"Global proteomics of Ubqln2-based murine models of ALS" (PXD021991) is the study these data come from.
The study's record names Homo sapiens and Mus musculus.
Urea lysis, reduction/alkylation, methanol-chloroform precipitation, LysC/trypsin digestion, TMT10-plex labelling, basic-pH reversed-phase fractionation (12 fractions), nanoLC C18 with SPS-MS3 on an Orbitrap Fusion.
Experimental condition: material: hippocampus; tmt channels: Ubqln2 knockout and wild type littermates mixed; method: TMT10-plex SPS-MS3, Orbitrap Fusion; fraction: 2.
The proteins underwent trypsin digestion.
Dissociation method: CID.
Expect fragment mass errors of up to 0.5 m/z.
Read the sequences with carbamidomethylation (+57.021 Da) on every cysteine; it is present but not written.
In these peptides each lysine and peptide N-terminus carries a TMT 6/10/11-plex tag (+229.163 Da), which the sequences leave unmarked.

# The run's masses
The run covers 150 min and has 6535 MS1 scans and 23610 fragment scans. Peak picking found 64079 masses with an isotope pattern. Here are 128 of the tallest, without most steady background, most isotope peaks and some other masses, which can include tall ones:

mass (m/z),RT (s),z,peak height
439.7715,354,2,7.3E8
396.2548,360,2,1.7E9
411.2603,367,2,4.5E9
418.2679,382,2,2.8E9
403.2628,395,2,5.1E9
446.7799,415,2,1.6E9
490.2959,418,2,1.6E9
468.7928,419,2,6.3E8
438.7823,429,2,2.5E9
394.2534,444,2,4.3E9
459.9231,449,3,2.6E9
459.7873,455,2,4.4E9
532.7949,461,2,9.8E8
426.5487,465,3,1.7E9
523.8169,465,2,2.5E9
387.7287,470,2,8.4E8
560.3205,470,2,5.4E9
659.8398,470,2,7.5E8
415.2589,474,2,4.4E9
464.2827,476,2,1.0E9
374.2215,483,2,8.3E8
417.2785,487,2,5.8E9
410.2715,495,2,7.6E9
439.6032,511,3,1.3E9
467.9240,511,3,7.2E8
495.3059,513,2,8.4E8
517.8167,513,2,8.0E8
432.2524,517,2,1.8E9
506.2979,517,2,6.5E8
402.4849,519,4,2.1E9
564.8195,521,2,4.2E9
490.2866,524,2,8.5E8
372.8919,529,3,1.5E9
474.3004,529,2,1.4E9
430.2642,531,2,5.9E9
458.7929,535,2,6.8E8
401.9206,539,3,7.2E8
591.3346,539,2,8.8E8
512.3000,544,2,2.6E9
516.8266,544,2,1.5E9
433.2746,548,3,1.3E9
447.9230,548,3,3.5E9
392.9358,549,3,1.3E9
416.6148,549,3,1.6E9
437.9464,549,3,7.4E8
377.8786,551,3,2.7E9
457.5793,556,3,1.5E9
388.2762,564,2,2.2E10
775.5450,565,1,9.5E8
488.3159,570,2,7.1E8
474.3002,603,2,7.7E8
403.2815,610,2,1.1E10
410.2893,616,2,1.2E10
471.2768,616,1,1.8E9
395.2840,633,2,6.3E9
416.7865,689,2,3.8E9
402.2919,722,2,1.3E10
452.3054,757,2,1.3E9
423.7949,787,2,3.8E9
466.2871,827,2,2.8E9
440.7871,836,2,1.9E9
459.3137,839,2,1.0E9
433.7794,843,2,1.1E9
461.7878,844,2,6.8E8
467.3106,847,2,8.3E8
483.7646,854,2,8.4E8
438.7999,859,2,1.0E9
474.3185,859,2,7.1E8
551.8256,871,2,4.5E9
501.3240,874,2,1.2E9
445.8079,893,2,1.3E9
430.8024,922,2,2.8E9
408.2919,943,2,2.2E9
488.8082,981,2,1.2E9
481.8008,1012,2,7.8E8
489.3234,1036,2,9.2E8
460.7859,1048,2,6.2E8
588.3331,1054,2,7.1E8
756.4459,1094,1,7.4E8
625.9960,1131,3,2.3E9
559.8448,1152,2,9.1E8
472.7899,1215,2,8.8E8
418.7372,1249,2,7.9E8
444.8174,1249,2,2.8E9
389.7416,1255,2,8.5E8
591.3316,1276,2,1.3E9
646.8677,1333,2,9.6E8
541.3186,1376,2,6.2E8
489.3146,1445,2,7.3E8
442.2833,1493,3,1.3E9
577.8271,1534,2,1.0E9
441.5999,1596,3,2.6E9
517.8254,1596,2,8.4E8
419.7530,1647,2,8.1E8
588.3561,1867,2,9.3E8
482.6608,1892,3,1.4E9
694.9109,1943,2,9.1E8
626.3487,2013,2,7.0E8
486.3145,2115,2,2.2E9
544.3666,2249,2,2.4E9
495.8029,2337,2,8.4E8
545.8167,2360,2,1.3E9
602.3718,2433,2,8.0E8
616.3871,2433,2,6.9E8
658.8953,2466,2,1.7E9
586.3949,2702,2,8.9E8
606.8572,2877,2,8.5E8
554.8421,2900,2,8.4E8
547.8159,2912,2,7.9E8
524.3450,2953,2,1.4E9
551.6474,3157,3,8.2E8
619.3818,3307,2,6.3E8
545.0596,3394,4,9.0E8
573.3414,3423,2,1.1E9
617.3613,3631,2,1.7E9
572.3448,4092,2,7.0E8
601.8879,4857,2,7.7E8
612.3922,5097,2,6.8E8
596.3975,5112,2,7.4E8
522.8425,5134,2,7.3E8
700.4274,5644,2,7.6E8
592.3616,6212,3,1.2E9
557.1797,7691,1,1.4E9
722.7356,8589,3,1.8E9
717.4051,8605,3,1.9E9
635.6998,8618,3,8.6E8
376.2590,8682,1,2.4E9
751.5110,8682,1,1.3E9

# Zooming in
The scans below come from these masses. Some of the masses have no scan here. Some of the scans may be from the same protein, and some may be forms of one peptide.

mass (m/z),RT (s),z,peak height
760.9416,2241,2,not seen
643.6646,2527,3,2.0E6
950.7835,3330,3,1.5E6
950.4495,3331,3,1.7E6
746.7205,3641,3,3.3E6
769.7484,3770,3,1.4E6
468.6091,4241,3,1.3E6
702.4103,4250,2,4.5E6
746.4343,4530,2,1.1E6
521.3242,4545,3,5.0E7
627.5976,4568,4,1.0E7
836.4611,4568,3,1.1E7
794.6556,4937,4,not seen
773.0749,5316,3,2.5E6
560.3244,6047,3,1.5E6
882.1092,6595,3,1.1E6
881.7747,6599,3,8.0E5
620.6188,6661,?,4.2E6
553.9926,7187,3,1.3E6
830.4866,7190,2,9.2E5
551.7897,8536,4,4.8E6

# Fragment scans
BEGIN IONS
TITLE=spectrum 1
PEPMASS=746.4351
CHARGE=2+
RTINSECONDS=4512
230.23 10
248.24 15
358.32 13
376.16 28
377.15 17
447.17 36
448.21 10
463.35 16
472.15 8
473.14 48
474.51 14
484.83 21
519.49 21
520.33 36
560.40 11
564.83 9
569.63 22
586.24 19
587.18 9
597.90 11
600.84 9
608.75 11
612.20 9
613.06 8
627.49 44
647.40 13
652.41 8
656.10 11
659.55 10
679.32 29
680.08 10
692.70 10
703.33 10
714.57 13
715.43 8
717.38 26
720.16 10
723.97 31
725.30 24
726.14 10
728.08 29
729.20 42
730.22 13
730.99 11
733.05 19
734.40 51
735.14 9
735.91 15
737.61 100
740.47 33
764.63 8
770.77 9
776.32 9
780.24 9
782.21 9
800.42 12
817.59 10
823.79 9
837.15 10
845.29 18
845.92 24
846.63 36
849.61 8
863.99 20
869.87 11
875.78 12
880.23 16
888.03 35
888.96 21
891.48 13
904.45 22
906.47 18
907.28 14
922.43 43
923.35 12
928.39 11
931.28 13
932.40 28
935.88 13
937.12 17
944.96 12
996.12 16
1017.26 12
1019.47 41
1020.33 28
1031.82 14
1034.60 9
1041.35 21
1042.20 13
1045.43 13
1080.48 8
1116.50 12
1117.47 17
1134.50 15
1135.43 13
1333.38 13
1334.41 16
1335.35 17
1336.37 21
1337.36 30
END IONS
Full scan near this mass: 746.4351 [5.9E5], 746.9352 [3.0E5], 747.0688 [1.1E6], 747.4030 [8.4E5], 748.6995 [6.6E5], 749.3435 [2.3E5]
Peptide matches:
1. QDLMQSLAK - 99%
From: Protein WWC2 (Wwc2, Q6NXJ0)
Peak identities: 376.16 is y(1), 447.17 is y(2), 560.40 is y(3), 647.40 is y(4), 906.47 is y(6), 1019.47 is y(7), 1134.50 is y(8), 473.14 is b(2), 586.24 is b(3), 717.38 is b(4), 845.29 is b(5), 932.40 is b(6), 1045.43 is b(7), 1116.50 is b(8), 1117.47 is y(8)-NH3, 737.61 is parent-H2O^2+, 448.21 is y(2) iso1, 587.18 is b(3) iso1, 1020.33 is y(7) iso1, 1135.43 is y(8) iso1

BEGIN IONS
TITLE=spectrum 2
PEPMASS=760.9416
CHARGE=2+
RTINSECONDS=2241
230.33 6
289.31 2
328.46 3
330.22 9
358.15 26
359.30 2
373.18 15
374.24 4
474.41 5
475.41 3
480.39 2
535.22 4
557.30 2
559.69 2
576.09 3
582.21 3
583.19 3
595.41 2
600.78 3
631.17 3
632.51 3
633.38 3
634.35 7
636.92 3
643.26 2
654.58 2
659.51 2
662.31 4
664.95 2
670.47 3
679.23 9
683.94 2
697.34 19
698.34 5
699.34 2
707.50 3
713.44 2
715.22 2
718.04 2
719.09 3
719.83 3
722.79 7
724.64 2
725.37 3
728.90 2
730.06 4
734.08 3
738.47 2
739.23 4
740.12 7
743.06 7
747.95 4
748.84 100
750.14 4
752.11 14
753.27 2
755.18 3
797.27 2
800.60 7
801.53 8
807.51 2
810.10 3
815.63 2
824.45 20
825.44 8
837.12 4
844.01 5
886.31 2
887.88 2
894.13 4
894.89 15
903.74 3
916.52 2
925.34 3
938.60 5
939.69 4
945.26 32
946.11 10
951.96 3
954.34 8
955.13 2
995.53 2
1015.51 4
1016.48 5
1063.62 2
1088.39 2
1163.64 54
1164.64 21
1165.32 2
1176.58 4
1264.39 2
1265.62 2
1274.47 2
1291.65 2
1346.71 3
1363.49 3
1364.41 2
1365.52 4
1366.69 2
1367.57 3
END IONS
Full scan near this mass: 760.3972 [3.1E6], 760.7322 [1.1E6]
Peptide matches:
1. QPQNPPATIGIR - 98%
From: Telomeric repeat-binding factor 2 (Terf2, O35144)
Peak identities: 824.45 is y(8), 938.60 is y(9), 1163.64 is y(11), 358.15 is b(1), 697.34 is b(4), 1063.62 is b(8), 1176.58 is b(9), 1346.71 is b(11), 807.51 is y(8)-NH3, 679.23 is b(4)-H2O, 330.22 is a(1), 752.11 is parent-H2O^2+, 359.30 is b(1) iso1, 698.34 is b(4) iso1, 825.44 is y(8) iso1, 1164.64 is y(11) iso1

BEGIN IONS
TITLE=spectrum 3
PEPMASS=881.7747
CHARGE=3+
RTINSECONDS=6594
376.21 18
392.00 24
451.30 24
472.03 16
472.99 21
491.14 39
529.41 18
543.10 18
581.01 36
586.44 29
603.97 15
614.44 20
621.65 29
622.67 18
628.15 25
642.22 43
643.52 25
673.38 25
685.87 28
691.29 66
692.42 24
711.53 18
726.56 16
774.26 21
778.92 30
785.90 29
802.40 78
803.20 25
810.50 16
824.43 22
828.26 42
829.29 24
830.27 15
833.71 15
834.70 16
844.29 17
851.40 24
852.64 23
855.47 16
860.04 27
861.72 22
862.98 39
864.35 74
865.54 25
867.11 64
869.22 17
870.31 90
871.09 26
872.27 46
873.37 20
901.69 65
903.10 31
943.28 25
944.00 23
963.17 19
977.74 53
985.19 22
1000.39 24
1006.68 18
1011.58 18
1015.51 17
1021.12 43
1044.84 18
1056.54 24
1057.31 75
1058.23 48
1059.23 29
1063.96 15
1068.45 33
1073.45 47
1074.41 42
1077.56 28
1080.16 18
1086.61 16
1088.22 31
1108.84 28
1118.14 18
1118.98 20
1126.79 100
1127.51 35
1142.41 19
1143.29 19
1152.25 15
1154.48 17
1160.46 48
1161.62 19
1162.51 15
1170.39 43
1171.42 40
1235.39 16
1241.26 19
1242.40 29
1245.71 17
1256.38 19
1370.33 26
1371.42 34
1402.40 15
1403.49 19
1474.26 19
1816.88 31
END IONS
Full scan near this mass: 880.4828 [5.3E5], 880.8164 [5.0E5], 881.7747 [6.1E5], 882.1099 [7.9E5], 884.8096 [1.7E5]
Peptide matches:
1. IEAVCVGDSIEAINDHSIVGCR - 99%
From: PDZ domain-containing protein GIPC3 (Gipc3, Q8R5M0)
Peak identities: 392.00 is y(3), 491.14 is y(4), 691.29 is y(6), 828.26 is y(7), 943.28 is y(8), 1057.31 is y(9), 529.41 is y(9)^2+, 1170.39 is y(10), 621.65 is y(11)^2+, 685.87 is y(12)^2+, 785.90 is y(14)^2+, 872.27 is y(16)^2+, 1086.61 is y(20)^2+, 543.10 is b(3), 642.22 is b(4), 802.40 is b(5), 1073.45 is b(8), 1160.46 is b(9), 1126.79 is b(19)^2+, 1235.39 is b(21)^2+, 1011.58 is b(17)-H2O^2+, 472.03 is b(2) or y(8)^2+, 692.42 is y(6) iso1, 803.20 is b(5) iso1, 829.29 is y(7) iso1, 1058.23 is y(9) iso1, 1161.62 is b(9) iso1, 1171.42 is y(10) iso1

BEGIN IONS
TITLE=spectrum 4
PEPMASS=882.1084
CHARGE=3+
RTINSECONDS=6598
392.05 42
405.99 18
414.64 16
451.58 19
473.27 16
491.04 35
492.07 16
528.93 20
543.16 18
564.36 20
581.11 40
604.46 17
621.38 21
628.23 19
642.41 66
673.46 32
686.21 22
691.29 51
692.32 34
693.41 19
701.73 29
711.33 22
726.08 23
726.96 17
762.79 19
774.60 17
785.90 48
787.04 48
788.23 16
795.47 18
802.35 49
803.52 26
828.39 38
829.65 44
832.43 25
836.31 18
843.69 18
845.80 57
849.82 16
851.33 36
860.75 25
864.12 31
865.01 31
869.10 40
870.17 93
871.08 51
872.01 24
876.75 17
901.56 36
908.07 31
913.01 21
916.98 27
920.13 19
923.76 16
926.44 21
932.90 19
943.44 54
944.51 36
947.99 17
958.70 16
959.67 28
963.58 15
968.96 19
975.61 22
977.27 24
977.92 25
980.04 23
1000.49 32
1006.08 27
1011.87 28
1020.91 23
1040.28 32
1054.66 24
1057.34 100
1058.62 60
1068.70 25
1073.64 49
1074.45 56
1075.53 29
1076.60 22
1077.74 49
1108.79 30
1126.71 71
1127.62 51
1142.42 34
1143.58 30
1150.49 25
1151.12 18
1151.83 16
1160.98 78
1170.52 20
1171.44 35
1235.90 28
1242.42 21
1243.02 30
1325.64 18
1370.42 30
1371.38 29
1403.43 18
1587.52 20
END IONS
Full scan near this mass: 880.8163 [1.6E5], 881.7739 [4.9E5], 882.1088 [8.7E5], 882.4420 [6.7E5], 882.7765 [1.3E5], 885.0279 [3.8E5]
Peptide matches:
1. IEAVCVGDSIEAINDHSIVGCR isolated at M+1 - 99%
From: PDZ domain-containing protein GIPC3 (Gipc3, Q8R5M0)
Peak identities: 392.05 is y(3), 491.04 is y(4), 604.46 is y(5), 691.29 is y(6), 828.39 is y(7), 943.44 is y(8), 1057.34 is y(9), 1170.52 is y(10), 621.38 is y(11)^2+, 686.21 is y(12)^2+, 785.90 is y(14)^2+, 843.69 is y(15)^2+, 1151.12 is y(21)^2+, 543.16 is b(3), 642.41 is b(4), 802.35 is b(5), 901.56 is b(6), 958.70 is b(7), 1073.64 is b(8), 851.33 is b(14)^2+, 977.27 is b(16)^2+, 1020.91 is b(17)^2+, 1126.71 is b(19)^2+, 473.27 is y(4)-H2O, 926.44 is y(8)-NH3, 414.64 is y(11)^3+ or y(7)^2+, 803.52 is b(5) iso1, 944.51 is y(8) iso1

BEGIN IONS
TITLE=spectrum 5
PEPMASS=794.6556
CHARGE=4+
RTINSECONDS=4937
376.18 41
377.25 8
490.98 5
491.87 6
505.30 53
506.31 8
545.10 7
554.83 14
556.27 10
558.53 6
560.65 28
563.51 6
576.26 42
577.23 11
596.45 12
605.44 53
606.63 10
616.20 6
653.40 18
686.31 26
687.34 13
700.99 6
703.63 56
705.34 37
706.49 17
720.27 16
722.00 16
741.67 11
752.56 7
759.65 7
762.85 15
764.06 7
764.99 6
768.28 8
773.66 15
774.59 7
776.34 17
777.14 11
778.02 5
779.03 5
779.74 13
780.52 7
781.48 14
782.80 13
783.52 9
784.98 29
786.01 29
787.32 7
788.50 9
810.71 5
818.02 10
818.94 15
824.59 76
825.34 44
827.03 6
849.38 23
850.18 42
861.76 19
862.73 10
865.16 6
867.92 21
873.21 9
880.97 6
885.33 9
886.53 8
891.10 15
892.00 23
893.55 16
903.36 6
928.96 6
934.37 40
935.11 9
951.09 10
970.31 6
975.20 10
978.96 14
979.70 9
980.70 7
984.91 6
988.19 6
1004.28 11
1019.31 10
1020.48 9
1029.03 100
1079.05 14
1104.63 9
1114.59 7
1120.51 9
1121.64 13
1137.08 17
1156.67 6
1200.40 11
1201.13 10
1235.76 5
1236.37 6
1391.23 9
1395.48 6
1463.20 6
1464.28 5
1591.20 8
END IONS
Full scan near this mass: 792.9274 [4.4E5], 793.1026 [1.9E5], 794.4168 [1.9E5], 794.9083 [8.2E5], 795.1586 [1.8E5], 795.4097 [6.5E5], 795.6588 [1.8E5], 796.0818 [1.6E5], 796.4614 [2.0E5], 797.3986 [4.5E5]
Peptide matches:
1. AIALCHNVTPVYESN[Deamidated]GVTDQAEAEK - 75%
2. other - 25%
From: Probable phospholipid-transporting ATPase IIA (Atp9a, O70228), if the peptide is right
Peak identities: 376.18 is y(1), 505.30 is y(2), 576.26 is y(3), 705.34 is y(4), 776.34 is y(5), 1120.51 is y(8), 554.83 is b(8)^2+, 605.44 is b(9)^2+, 703.63 is b(11)^2+, 784.98 is b(12)^2+, 849.38 is b(13)^2+, 978.96 is b(16)^2+, 1079.05 is b(18)^2+, 1019.31 is y(7) or b(17)-H2O^2+, 377.25 is y(1) iso1, 506.31 is y(2) iso1, 577.23 is y(3) iso1, 706.49 is y(4) iso1

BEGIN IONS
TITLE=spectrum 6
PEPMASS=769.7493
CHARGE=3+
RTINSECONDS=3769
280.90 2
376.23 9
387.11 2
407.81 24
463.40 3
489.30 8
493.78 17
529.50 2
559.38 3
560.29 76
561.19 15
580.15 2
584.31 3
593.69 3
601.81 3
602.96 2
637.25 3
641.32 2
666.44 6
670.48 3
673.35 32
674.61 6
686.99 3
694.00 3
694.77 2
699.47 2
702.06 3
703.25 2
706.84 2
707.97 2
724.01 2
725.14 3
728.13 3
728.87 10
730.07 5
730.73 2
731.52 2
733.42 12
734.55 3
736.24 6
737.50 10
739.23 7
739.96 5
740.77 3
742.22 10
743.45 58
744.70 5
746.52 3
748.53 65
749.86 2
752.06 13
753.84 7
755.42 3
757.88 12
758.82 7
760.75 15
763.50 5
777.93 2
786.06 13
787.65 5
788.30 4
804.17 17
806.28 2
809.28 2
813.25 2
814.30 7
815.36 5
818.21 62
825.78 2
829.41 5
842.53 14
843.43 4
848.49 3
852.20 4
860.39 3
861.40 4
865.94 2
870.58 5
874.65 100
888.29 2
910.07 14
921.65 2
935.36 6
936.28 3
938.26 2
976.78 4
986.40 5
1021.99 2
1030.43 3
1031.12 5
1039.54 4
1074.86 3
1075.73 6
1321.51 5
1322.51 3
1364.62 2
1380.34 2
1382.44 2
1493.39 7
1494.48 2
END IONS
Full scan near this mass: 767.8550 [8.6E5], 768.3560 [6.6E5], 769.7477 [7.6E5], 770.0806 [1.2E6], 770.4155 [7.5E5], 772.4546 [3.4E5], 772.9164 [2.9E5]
Peptide matches:
1. RVTLDGDSEEM[Oxidation]GVIPSK - 99%
From: Disks large homolog 2 (Dlg2, Q91XM9)
Peak identities: 376.23 is y(1), 560.29 is y(3), 673.35 is y(4), 829.41 is y(6), 1321.51 is y(10), 861.40 is y(14)^2+, 699.47 is b(4), 814.30 is b(5), 407.81 is b(5)^2+, 986.40 is b(7), 493.78 is b(7)^2+, 601.81 is b(9)^2+, 666.44 is b(10)^2+, 739.96 is b(11)^2+, 818.21 is b(13)^2+, 874.65 is b(14)^2+, 755.42 is y(5)-NH3, 561.19 is y(3) iso1, 815.36 is b(5) iso1, 1322.51 is y(10) iso1

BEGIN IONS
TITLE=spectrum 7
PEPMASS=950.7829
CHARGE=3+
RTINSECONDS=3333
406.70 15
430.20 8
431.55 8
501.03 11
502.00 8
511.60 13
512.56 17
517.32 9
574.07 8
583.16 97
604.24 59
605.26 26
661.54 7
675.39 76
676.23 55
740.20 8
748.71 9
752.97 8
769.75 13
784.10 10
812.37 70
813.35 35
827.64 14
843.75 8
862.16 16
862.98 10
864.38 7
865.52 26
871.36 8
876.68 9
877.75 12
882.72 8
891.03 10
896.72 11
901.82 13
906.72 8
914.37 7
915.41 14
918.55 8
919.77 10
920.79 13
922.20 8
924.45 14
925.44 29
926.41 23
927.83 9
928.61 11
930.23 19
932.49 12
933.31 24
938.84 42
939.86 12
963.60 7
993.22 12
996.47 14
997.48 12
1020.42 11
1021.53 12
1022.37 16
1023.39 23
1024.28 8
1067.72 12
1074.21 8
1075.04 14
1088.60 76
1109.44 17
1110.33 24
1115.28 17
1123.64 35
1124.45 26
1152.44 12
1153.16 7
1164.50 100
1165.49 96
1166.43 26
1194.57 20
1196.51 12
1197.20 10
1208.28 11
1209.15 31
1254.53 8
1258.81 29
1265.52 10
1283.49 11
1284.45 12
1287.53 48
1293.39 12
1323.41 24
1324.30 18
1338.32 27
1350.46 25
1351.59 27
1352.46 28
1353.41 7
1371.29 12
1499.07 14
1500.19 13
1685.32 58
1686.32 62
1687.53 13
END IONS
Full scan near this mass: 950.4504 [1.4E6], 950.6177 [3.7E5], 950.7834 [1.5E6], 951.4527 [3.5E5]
Peptide matches: unassigned

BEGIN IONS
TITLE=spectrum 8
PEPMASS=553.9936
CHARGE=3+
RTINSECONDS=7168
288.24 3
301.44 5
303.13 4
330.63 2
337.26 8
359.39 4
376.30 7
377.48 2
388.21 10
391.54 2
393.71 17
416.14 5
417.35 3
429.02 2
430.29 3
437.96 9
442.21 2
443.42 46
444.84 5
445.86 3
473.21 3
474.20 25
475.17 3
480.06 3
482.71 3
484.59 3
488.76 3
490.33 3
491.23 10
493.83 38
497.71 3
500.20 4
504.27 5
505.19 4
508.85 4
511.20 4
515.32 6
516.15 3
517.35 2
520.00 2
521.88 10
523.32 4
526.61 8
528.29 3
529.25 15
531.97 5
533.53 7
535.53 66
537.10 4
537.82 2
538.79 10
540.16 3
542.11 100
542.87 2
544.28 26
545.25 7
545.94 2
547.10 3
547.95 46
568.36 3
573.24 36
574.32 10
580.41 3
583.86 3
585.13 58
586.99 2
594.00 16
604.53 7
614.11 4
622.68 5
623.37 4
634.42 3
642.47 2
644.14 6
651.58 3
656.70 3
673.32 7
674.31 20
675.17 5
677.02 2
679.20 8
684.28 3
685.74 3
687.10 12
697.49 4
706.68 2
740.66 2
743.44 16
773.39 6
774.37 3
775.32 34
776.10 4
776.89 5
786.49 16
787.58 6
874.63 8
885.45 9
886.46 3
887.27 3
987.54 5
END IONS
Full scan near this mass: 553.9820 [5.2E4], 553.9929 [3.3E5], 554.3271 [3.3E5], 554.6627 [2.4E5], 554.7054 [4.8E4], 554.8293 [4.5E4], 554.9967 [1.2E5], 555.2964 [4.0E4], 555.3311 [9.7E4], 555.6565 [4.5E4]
Peptide matches:
1. FQPALVTTVDALR - 99%
From: Ubiquitin carboxyl-terminal hydrolase 24 (Usp24, B1AY13)
Peak identities: 474.20 is y(4), 573.24 is y(5), 674.31 is y(6), 775.32 is y(7), 388.21 is y(7)^2+, 437.96 is y(8)^2+, 987.54 is y(9), 673.32 is b(4), 786.49 is b(5), 393.71 is b(5)^2+, 885.45 is b(6), 443.42 is b(6)^2+, 493.83 is b(7)^2+, 544.28 is b(8)^2+, 594.00 is b(9)^2+, 687.10 is b(11)^2+, 743.44 is b(12)^2+, 535.53 is b(8)-H2O^2+, 547.95 is parent-H2O^3+, 475.17 is y(4) iso1, 675.17 is y(6) iso1, 787.58 is b(5) iso1, 886.46 is b(6) iso1

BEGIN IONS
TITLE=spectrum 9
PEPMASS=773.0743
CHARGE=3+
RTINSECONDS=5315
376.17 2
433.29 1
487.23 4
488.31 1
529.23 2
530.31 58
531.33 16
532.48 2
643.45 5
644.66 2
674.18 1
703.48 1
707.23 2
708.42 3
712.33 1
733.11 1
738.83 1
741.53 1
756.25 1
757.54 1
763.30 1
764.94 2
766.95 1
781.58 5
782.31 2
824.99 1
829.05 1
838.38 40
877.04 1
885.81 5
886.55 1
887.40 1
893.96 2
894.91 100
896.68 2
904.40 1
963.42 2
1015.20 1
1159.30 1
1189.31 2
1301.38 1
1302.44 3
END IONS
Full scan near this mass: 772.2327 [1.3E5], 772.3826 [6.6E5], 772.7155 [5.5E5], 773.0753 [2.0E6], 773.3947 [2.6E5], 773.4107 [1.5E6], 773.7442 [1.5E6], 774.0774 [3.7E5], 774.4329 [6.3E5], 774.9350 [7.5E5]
Peptide matches:
1. EQPQSSSGESWELLPGK - 99%
From: E3 ubiquitin-protein ligase Praja-1 (Pja1, O55176)
Peak identities: 530.31 is y(3), 643.45 is y(4), 487.23 is b(2), 838.38 is b(13)^2+, 894.91 is b(14)^2+, 707.23 is y(11)-H2O^2+, 488.31 is b(2) iso1, 531.33 is y(3) iso1

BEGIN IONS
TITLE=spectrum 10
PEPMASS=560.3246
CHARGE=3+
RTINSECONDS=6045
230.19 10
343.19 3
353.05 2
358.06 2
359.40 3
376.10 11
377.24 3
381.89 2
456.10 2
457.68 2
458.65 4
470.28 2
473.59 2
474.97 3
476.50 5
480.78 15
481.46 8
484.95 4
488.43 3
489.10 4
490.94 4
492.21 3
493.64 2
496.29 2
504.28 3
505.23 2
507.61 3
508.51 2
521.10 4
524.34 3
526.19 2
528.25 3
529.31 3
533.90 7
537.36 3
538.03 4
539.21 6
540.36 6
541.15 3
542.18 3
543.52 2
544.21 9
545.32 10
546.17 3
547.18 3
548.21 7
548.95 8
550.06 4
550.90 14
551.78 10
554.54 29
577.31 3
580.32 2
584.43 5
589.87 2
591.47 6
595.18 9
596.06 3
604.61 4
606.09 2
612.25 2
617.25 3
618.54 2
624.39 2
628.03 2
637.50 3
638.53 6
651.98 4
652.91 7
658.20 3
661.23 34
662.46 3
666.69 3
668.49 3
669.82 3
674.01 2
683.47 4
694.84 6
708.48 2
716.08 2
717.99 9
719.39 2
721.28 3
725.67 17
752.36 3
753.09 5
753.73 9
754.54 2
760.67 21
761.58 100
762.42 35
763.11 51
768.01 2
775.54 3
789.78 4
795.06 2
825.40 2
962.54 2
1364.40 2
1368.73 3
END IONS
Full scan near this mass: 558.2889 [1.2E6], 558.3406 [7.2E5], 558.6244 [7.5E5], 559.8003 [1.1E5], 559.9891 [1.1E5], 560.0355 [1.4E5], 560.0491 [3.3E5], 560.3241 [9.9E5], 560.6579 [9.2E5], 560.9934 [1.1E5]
Peptide matches: none found

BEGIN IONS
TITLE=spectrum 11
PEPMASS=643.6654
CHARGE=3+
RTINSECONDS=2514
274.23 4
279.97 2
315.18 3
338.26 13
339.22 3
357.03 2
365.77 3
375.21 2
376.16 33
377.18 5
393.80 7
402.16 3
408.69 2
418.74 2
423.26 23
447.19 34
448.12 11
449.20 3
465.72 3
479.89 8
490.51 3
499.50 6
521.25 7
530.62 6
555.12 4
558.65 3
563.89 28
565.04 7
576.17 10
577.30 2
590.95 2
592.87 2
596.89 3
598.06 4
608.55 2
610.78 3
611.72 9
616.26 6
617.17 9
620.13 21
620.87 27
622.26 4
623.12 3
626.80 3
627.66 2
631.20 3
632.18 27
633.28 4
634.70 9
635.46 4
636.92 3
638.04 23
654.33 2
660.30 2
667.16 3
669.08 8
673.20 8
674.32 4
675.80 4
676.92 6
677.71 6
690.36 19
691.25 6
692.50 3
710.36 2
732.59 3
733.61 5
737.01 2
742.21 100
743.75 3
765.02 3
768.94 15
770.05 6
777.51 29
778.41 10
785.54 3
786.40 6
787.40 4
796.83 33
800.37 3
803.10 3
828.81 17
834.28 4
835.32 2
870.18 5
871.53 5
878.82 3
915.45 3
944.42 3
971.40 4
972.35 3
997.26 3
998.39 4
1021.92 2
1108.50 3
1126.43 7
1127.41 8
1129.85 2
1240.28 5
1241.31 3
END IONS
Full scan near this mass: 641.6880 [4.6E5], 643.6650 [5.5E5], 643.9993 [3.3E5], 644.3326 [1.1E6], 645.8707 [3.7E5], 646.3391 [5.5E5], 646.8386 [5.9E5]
Peptide matches:
1. MSGGQSGYELNEAK - 99%
From: Protein WWC2 (Wwc2, Q6NXJ0)
Peak identities: 376.16 is y(1), 447.19 is y(2), 576.17 is y(3), 834.28 is b(7), 997.26 is b(8), 1126.43 is b(9), 563.89 is b(9)^2+, 742.21 is b(12)^2+, 620.13 is y(9)^2+ or b(10)^2+, 690.36 is y(4) or b(5), 777.51 is b(13)^2+ or b(6), 377.18 is y(1) iso1, 577.30 is y(3) iso1, 835.32 is b(7) iso1

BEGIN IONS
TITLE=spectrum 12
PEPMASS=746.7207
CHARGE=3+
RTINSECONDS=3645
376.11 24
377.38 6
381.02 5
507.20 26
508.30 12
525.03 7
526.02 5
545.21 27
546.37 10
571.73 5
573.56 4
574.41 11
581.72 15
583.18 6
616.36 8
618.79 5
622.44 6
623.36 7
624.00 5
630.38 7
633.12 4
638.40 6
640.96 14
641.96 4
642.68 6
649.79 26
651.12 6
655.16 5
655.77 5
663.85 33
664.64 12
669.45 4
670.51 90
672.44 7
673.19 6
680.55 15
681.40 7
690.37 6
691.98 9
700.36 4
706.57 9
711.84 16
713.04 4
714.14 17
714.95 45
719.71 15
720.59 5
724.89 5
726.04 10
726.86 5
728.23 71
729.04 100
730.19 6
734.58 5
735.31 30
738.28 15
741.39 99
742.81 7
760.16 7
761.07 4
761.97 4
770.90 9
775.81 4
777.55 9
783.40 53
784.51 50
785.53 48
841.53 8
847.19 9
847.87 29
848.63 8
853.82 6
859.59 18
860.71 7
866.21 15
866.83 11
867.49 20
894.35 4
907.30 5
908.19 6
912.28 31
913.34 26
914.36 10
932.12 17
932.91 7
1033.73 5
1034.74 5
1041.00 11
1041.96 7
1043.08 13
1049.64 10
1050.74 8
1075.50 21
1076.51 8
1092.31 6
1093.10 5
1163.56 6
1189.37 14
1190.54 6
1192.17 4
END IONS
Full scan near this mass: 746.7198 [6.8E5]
Peptide matches:
1. SLDGASVSENHEIYMK - 99%
From: Band 4.1-like protein 3 (Epb41l3, Q9WV92)
Peak identities: 376.11 is y(1), 507.20 is y(2), 670.51 is y(3), 783.40 is y(4), 912.28 is y(5), 1049.64 is y(6), 1163.56 is y(7), 690.37 is y(9)^2+, 847.87 is y(13)^2+, 545.21 is b(3), 859.59 is b(7), 1075.50 is b(9), 1189.37 is b(10), 663.85 is b(11)^2+, 728.23 is b(12)^2+, 866.21 is b(14)^2+, 932.12 is b(15)^2+, 546.37 is b(3) iso1, 860.71 is b(7) iso1, 1050.74 is y(6) iso1, 1076.51 is b(9) iso1, 1190.54 is b(10) iso1

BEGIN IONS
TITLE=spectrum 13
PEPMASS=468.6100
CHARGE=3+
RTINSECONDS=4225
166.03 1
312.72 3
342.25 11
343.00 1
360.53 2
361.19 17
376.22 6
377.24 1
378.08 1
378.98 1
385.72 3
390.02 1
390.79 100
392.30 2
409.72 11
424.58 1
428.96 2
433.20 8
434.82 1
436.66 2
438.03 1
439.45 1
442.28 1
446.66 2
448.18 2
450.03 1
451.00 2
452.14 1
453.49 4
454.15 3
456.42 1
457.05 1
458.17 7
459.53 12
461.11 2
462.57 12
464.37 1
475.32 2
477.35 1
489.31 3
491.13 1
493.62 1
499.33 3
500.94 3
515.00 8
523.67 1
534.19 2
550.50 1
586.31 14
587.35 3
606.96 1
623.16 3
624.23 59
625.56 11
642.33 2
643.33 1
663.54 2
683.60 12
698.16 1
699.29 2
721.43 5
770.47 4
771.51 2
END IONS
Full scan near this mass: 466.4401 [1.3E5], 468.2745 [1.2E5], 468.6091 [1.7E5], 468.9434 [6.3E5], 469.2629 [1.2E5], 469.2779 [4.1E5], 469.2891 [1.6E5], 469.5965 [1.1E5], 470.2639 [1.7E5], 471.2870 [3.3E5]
Peptide matches:
1. CSFPPPLK - 99%
From: Rap1 GTPase-activating protein 1 (Rap1gap, A2ALS5)
Peak identities: 376.22 is y(1), 489.31 is y(2), 586.31 is y(3), 683.60 is y(4), 342.25 is y(4)^2+, 390.79 is y(5)^2+, 624.23 is b(3), 721.43 is b(4), 361.19 is b(4)^2+, 409.72 is b(5)^2+, 458.17 is b(6)^2+, 462.57 is parent-H2O^3+, 377.24 is y(1) iso1, 587.35 is y(3) iso1

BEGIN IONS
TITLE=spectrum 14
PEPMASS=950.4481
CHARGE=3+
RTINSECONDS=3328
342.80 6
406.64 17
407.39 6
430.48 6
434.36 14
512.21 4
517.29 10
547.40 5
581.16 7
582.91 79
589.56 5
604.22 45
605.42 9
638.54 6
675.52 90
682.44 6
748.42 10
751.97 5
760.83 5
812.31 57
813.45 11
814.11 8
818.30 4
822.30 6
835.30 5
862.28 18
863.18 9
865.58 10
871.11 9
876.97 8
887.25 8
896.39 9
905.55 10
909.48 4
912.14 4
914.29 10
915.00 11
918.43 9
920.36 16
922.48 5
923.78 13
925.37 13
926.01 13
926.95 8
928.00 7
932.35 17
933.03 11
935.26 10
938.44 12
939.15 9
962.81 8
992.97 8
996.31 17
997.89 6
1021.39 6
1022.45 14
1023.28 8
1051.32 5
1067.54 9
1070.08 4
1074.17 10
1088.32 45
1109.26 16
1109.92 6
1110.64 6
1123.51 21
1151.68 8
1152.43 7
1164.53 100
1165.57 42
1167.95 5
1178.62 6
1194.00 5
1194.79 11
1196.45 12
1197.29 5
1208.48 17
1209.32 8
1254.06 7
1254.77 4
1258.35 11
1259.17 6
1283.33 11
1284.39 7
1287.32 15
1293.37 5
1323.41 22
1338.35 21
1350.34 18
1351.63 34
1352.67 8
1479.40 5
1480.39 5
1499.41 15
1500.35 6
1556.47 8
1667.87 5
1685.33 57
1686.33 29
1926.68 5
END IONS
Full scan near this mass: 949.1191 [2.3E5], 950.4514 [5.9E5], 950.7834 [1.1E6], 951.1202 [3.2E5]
Peptide matches:
1. LSSSGSNCSSSSEGEPAALHAGICVR - 99%
From: Ubiquitin carboxyl-terminal hydrolase 24 (Usp24, B1AY13)
Peak identities: 812.31 is y(7), 406.64 is y(7)^2+, 925.37 is y(8), 996.31 is y(9), 1067.54 is y(10), 1164.53 is y(11), 582.91 is y(11)^2+, 1293.37 is y(12), 1350.34 is y(13), 871.11 is y(17)^2+, 914.29 is y(18)^2+, 1051.32 is y(20)^2+, 1254.06 is y(25)^2+, 517.29 is b(3), 748.42 is b(6), 862.28 is b(7), 1022.45 is b(8), 1109.26 is b(9), 1196.45 is b(10), 1283.33 is b(11), 1499.41 is b(13), 1556.47 is b(14), 1685.33 is b(15), 962.81 is b(18)^2+, 1088.32 is b(20)^2+, 1208.48 is b(23)^2+, 1338.35 is b(25)^2+, 818.30 is y(16)-H2O^2+, 905.55 is y(18)-H2O^2+, 918.43 is b(17)-H2O^2+, 604.22 is y(5) or b(4), 675.52 is y(13)^2+ or y(6), 1123.51 is y(22)^2+ or b(21)^2+, 813.45 is y(7) iso1, 863.18 is b(7) iso1, 1023.28 is b(8) iso1, 1165.57 is y(11) iso1, 1197.29 is b(10) iso1, 1284.39 is b(11) iso1, 1500.35 is b(13) iso1, 1686.33 is b(15) iso1

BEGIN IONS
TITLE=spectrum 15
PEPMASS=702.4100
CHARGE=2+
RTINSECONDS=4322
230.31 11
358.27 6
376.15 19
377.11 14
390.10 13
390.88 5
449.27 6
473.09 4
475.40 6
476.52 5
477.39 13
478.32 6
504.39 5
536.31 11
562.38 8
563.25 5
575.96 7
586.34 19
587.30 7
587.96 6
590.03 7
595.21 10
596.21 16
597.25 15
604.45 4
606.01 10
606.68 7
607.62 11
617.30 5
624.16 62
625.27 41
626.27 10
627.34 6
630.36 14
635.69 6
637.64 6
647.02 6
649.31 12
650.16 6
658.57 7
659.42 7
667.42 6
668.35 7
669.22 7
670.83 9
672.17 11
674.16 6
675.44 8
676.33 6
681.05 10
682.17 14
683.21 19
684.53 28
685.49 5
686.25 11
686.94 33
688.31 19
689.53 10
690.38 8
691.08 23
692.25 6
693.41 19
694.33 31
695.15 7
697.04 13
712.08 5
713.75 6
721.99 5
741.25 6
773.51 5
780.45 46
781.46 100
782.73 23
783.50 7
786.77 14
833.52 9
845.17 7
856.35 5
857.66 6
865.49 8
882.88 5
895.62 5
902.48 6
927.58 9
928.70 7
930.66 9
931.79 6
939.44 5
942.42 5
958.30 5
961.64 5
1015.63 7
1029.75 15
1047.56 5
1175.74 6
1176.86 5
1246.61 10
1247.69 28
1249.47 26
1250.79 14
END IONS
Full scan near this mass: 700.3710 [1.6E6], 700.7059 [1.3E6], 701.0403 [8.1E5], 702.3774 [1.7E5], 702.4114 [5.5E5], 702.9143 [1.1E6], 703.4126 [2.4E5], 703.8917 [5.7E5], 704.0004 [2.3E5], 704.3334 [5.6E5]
Same neutral mass as scan 13, in a different charge state, but 2 min later. Recurring here: scan 13's b(3), y(1) and y(3).
Peptide matches:
1. CSFPPPLK - 95%
From: Rap1 GTPase-activating protein 1 (Rap1gap, A2ALS5)
Peak identities: 376.15 is y(1), 586.34 is y(3), 780.45 is y(5), 927.58 is y(6), 390.10 is b(1), 624.16 is b(3), 358.27 is y(1)-H2O, 596.21 is a(3), 693.41 is parent-H2O^2+, 694.33 is parent-NH3^2+, 587.30 is y(3) iso1

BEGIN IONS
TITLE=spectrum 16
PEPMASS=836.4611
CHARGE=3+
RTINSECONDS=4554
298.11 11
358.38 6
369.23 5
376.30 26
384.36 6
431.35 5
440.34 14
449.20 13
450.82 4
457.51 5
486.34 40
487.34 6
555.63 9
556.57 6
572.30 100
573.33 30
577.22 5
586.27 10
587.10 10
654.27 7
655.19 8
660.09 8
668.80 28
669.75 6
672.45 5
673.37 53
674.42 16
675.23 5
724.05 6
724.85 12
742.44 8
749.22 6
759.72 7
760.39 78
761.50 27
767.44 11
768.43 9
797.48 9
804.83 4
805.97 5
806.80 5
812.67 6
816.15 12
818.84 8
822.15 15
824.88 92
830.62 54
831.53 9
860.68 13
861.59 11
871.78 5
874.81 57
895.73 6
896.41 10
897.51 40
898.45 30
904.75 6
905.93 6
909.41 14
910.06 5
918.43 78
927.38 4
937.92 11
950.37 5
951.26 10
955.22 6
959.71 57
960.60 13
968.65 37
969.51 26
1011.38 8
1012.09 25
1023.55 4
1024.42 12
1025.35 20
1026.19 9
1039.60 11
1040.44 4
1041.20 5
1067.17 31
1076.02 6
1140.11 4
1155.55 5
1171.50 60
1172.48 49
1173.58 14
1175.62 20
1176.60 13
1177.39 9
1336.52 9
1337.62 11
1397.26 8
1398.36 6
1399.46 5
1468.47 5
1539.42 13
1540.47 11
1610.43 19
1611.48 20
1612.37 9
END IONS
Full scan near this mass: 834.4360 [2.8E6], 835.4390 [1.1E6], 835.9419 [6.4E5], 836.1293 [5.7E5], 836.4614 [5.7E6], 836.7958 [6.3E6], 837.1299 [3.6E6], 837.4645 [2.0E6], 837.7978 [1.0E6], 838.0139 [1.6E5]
Peptide matches:
1. QQPALEQFPEAAAHSTPVK - 99%
From: Band 4.1-like protein 3 (Epb41l3, Q9WV92)
Peak identities: 376.30 is y(1), 572.30 is y(3), 673.37 is y(4), 760.39 is y(5), 897.51 is y(6), 1039.60 is y(8), 555.63 is y(9)^2+, 1336.52 is y(11), 668.80 is y(11)^2+, 927.38 is y(15)^2+, 1011.38 is y(17)^2+, 486.34 is b(2), 654.27 is b(4), 767.44 is b(5), 896.41 is b(6), 1024.42 is b(7), 1171.50 is b(8), 805.97 is b(13)^2+, 874.81 is b(14)^2+, 918.43 is b(15)^2+, 959.71 is b(16)-H2O^2+, 742.44 is y(12)^2+ or y(5)-H2O, 968.65 is b(16)^2+ or y(7), 830.62 is parent-H2O^3+, 487.34 is b(2) iso1, 573.33 is y(3) iso1, 674.42 is y(4) iso1, 761.50 is y(5) iso1, 1040.44 is y(8) iso1, 1172.48 is b(8) iso1

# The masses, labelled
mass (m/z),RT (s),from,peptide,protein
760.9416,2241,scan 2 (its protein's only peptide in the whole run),QPQNPPATIGIR,Terf2 (rests on one peptide)
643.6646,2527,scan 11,MSGGQSGYELNEAK,Wwc2
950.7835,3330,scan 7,no label,-
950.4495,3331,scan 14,LSSSGSNCSSSSEGEPAALHAGICVR,Usp24
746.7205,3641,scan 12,SLDGASVSENHEIYMK,Epb41l3
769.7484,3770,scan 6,RVTLDGDSEEM[Oxidation]GVIPSK,Dlg2
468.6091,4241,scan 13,CSFPPPLK,Rap1gap
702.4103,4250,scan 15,CSFPPPLK,Rap1gap
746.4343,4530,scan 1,QDLMQSLAK,Wwc2
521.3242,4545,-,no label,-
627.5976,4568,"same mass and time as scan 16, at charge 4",QQPALEQFPEAAAHSTPVK,Epb41l3
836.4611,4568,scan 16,QQPALEQFPEAAAHSTPVK,Epb41l3
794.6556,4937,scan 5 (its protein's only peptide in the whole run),AIALCHNVTPVYESN[Deamidated]GVTDQAEAEK (uncertain),"Atp9a, if the peptide is right (rests on one peptide)"
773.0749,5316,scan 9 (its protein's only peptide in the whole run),EQPQSSSGESWELLPGK,Pja1 (rests on one peptide)
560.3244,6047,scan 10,no label,-
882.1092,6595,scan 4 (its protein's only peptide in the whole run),IEAVCVGDSIEAINDHSIVGCR isolated at M+1,Gipc3 (rests on one peptide)
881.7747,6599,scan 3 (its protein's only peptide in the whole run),IEAVCVGDSIEAINDHSIVGCR,Gipc3 (rests on one peptide)
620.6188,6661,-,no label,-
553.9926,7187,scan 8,FQPALVTTVDALR,Usp24
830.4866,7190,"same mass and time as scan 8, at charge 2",FQPALVTTVDALR,Usp24
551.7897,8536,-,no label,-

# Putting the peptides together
- Scans 1 and 11: 2 peptides of Protein WWC2 (Wwc2, Q6NXJ0). These scans cover residues 206-219 and 240-248 of its 1187 residues.
- Scans 8 and 14: 2 peptides of Ubiquitin carboxyl-terminal hydrolase 24 (Usp24, B1AY13). These scans cover residues 372-384 and 1367-1392 of its 2617 residues.
- Scans 12 and 16: 2 peptides of Band 4.1-like protein 3 (Epb41l3, Q9WV92). These scans cover residues 49-67 and 451-466 of its 929 residues.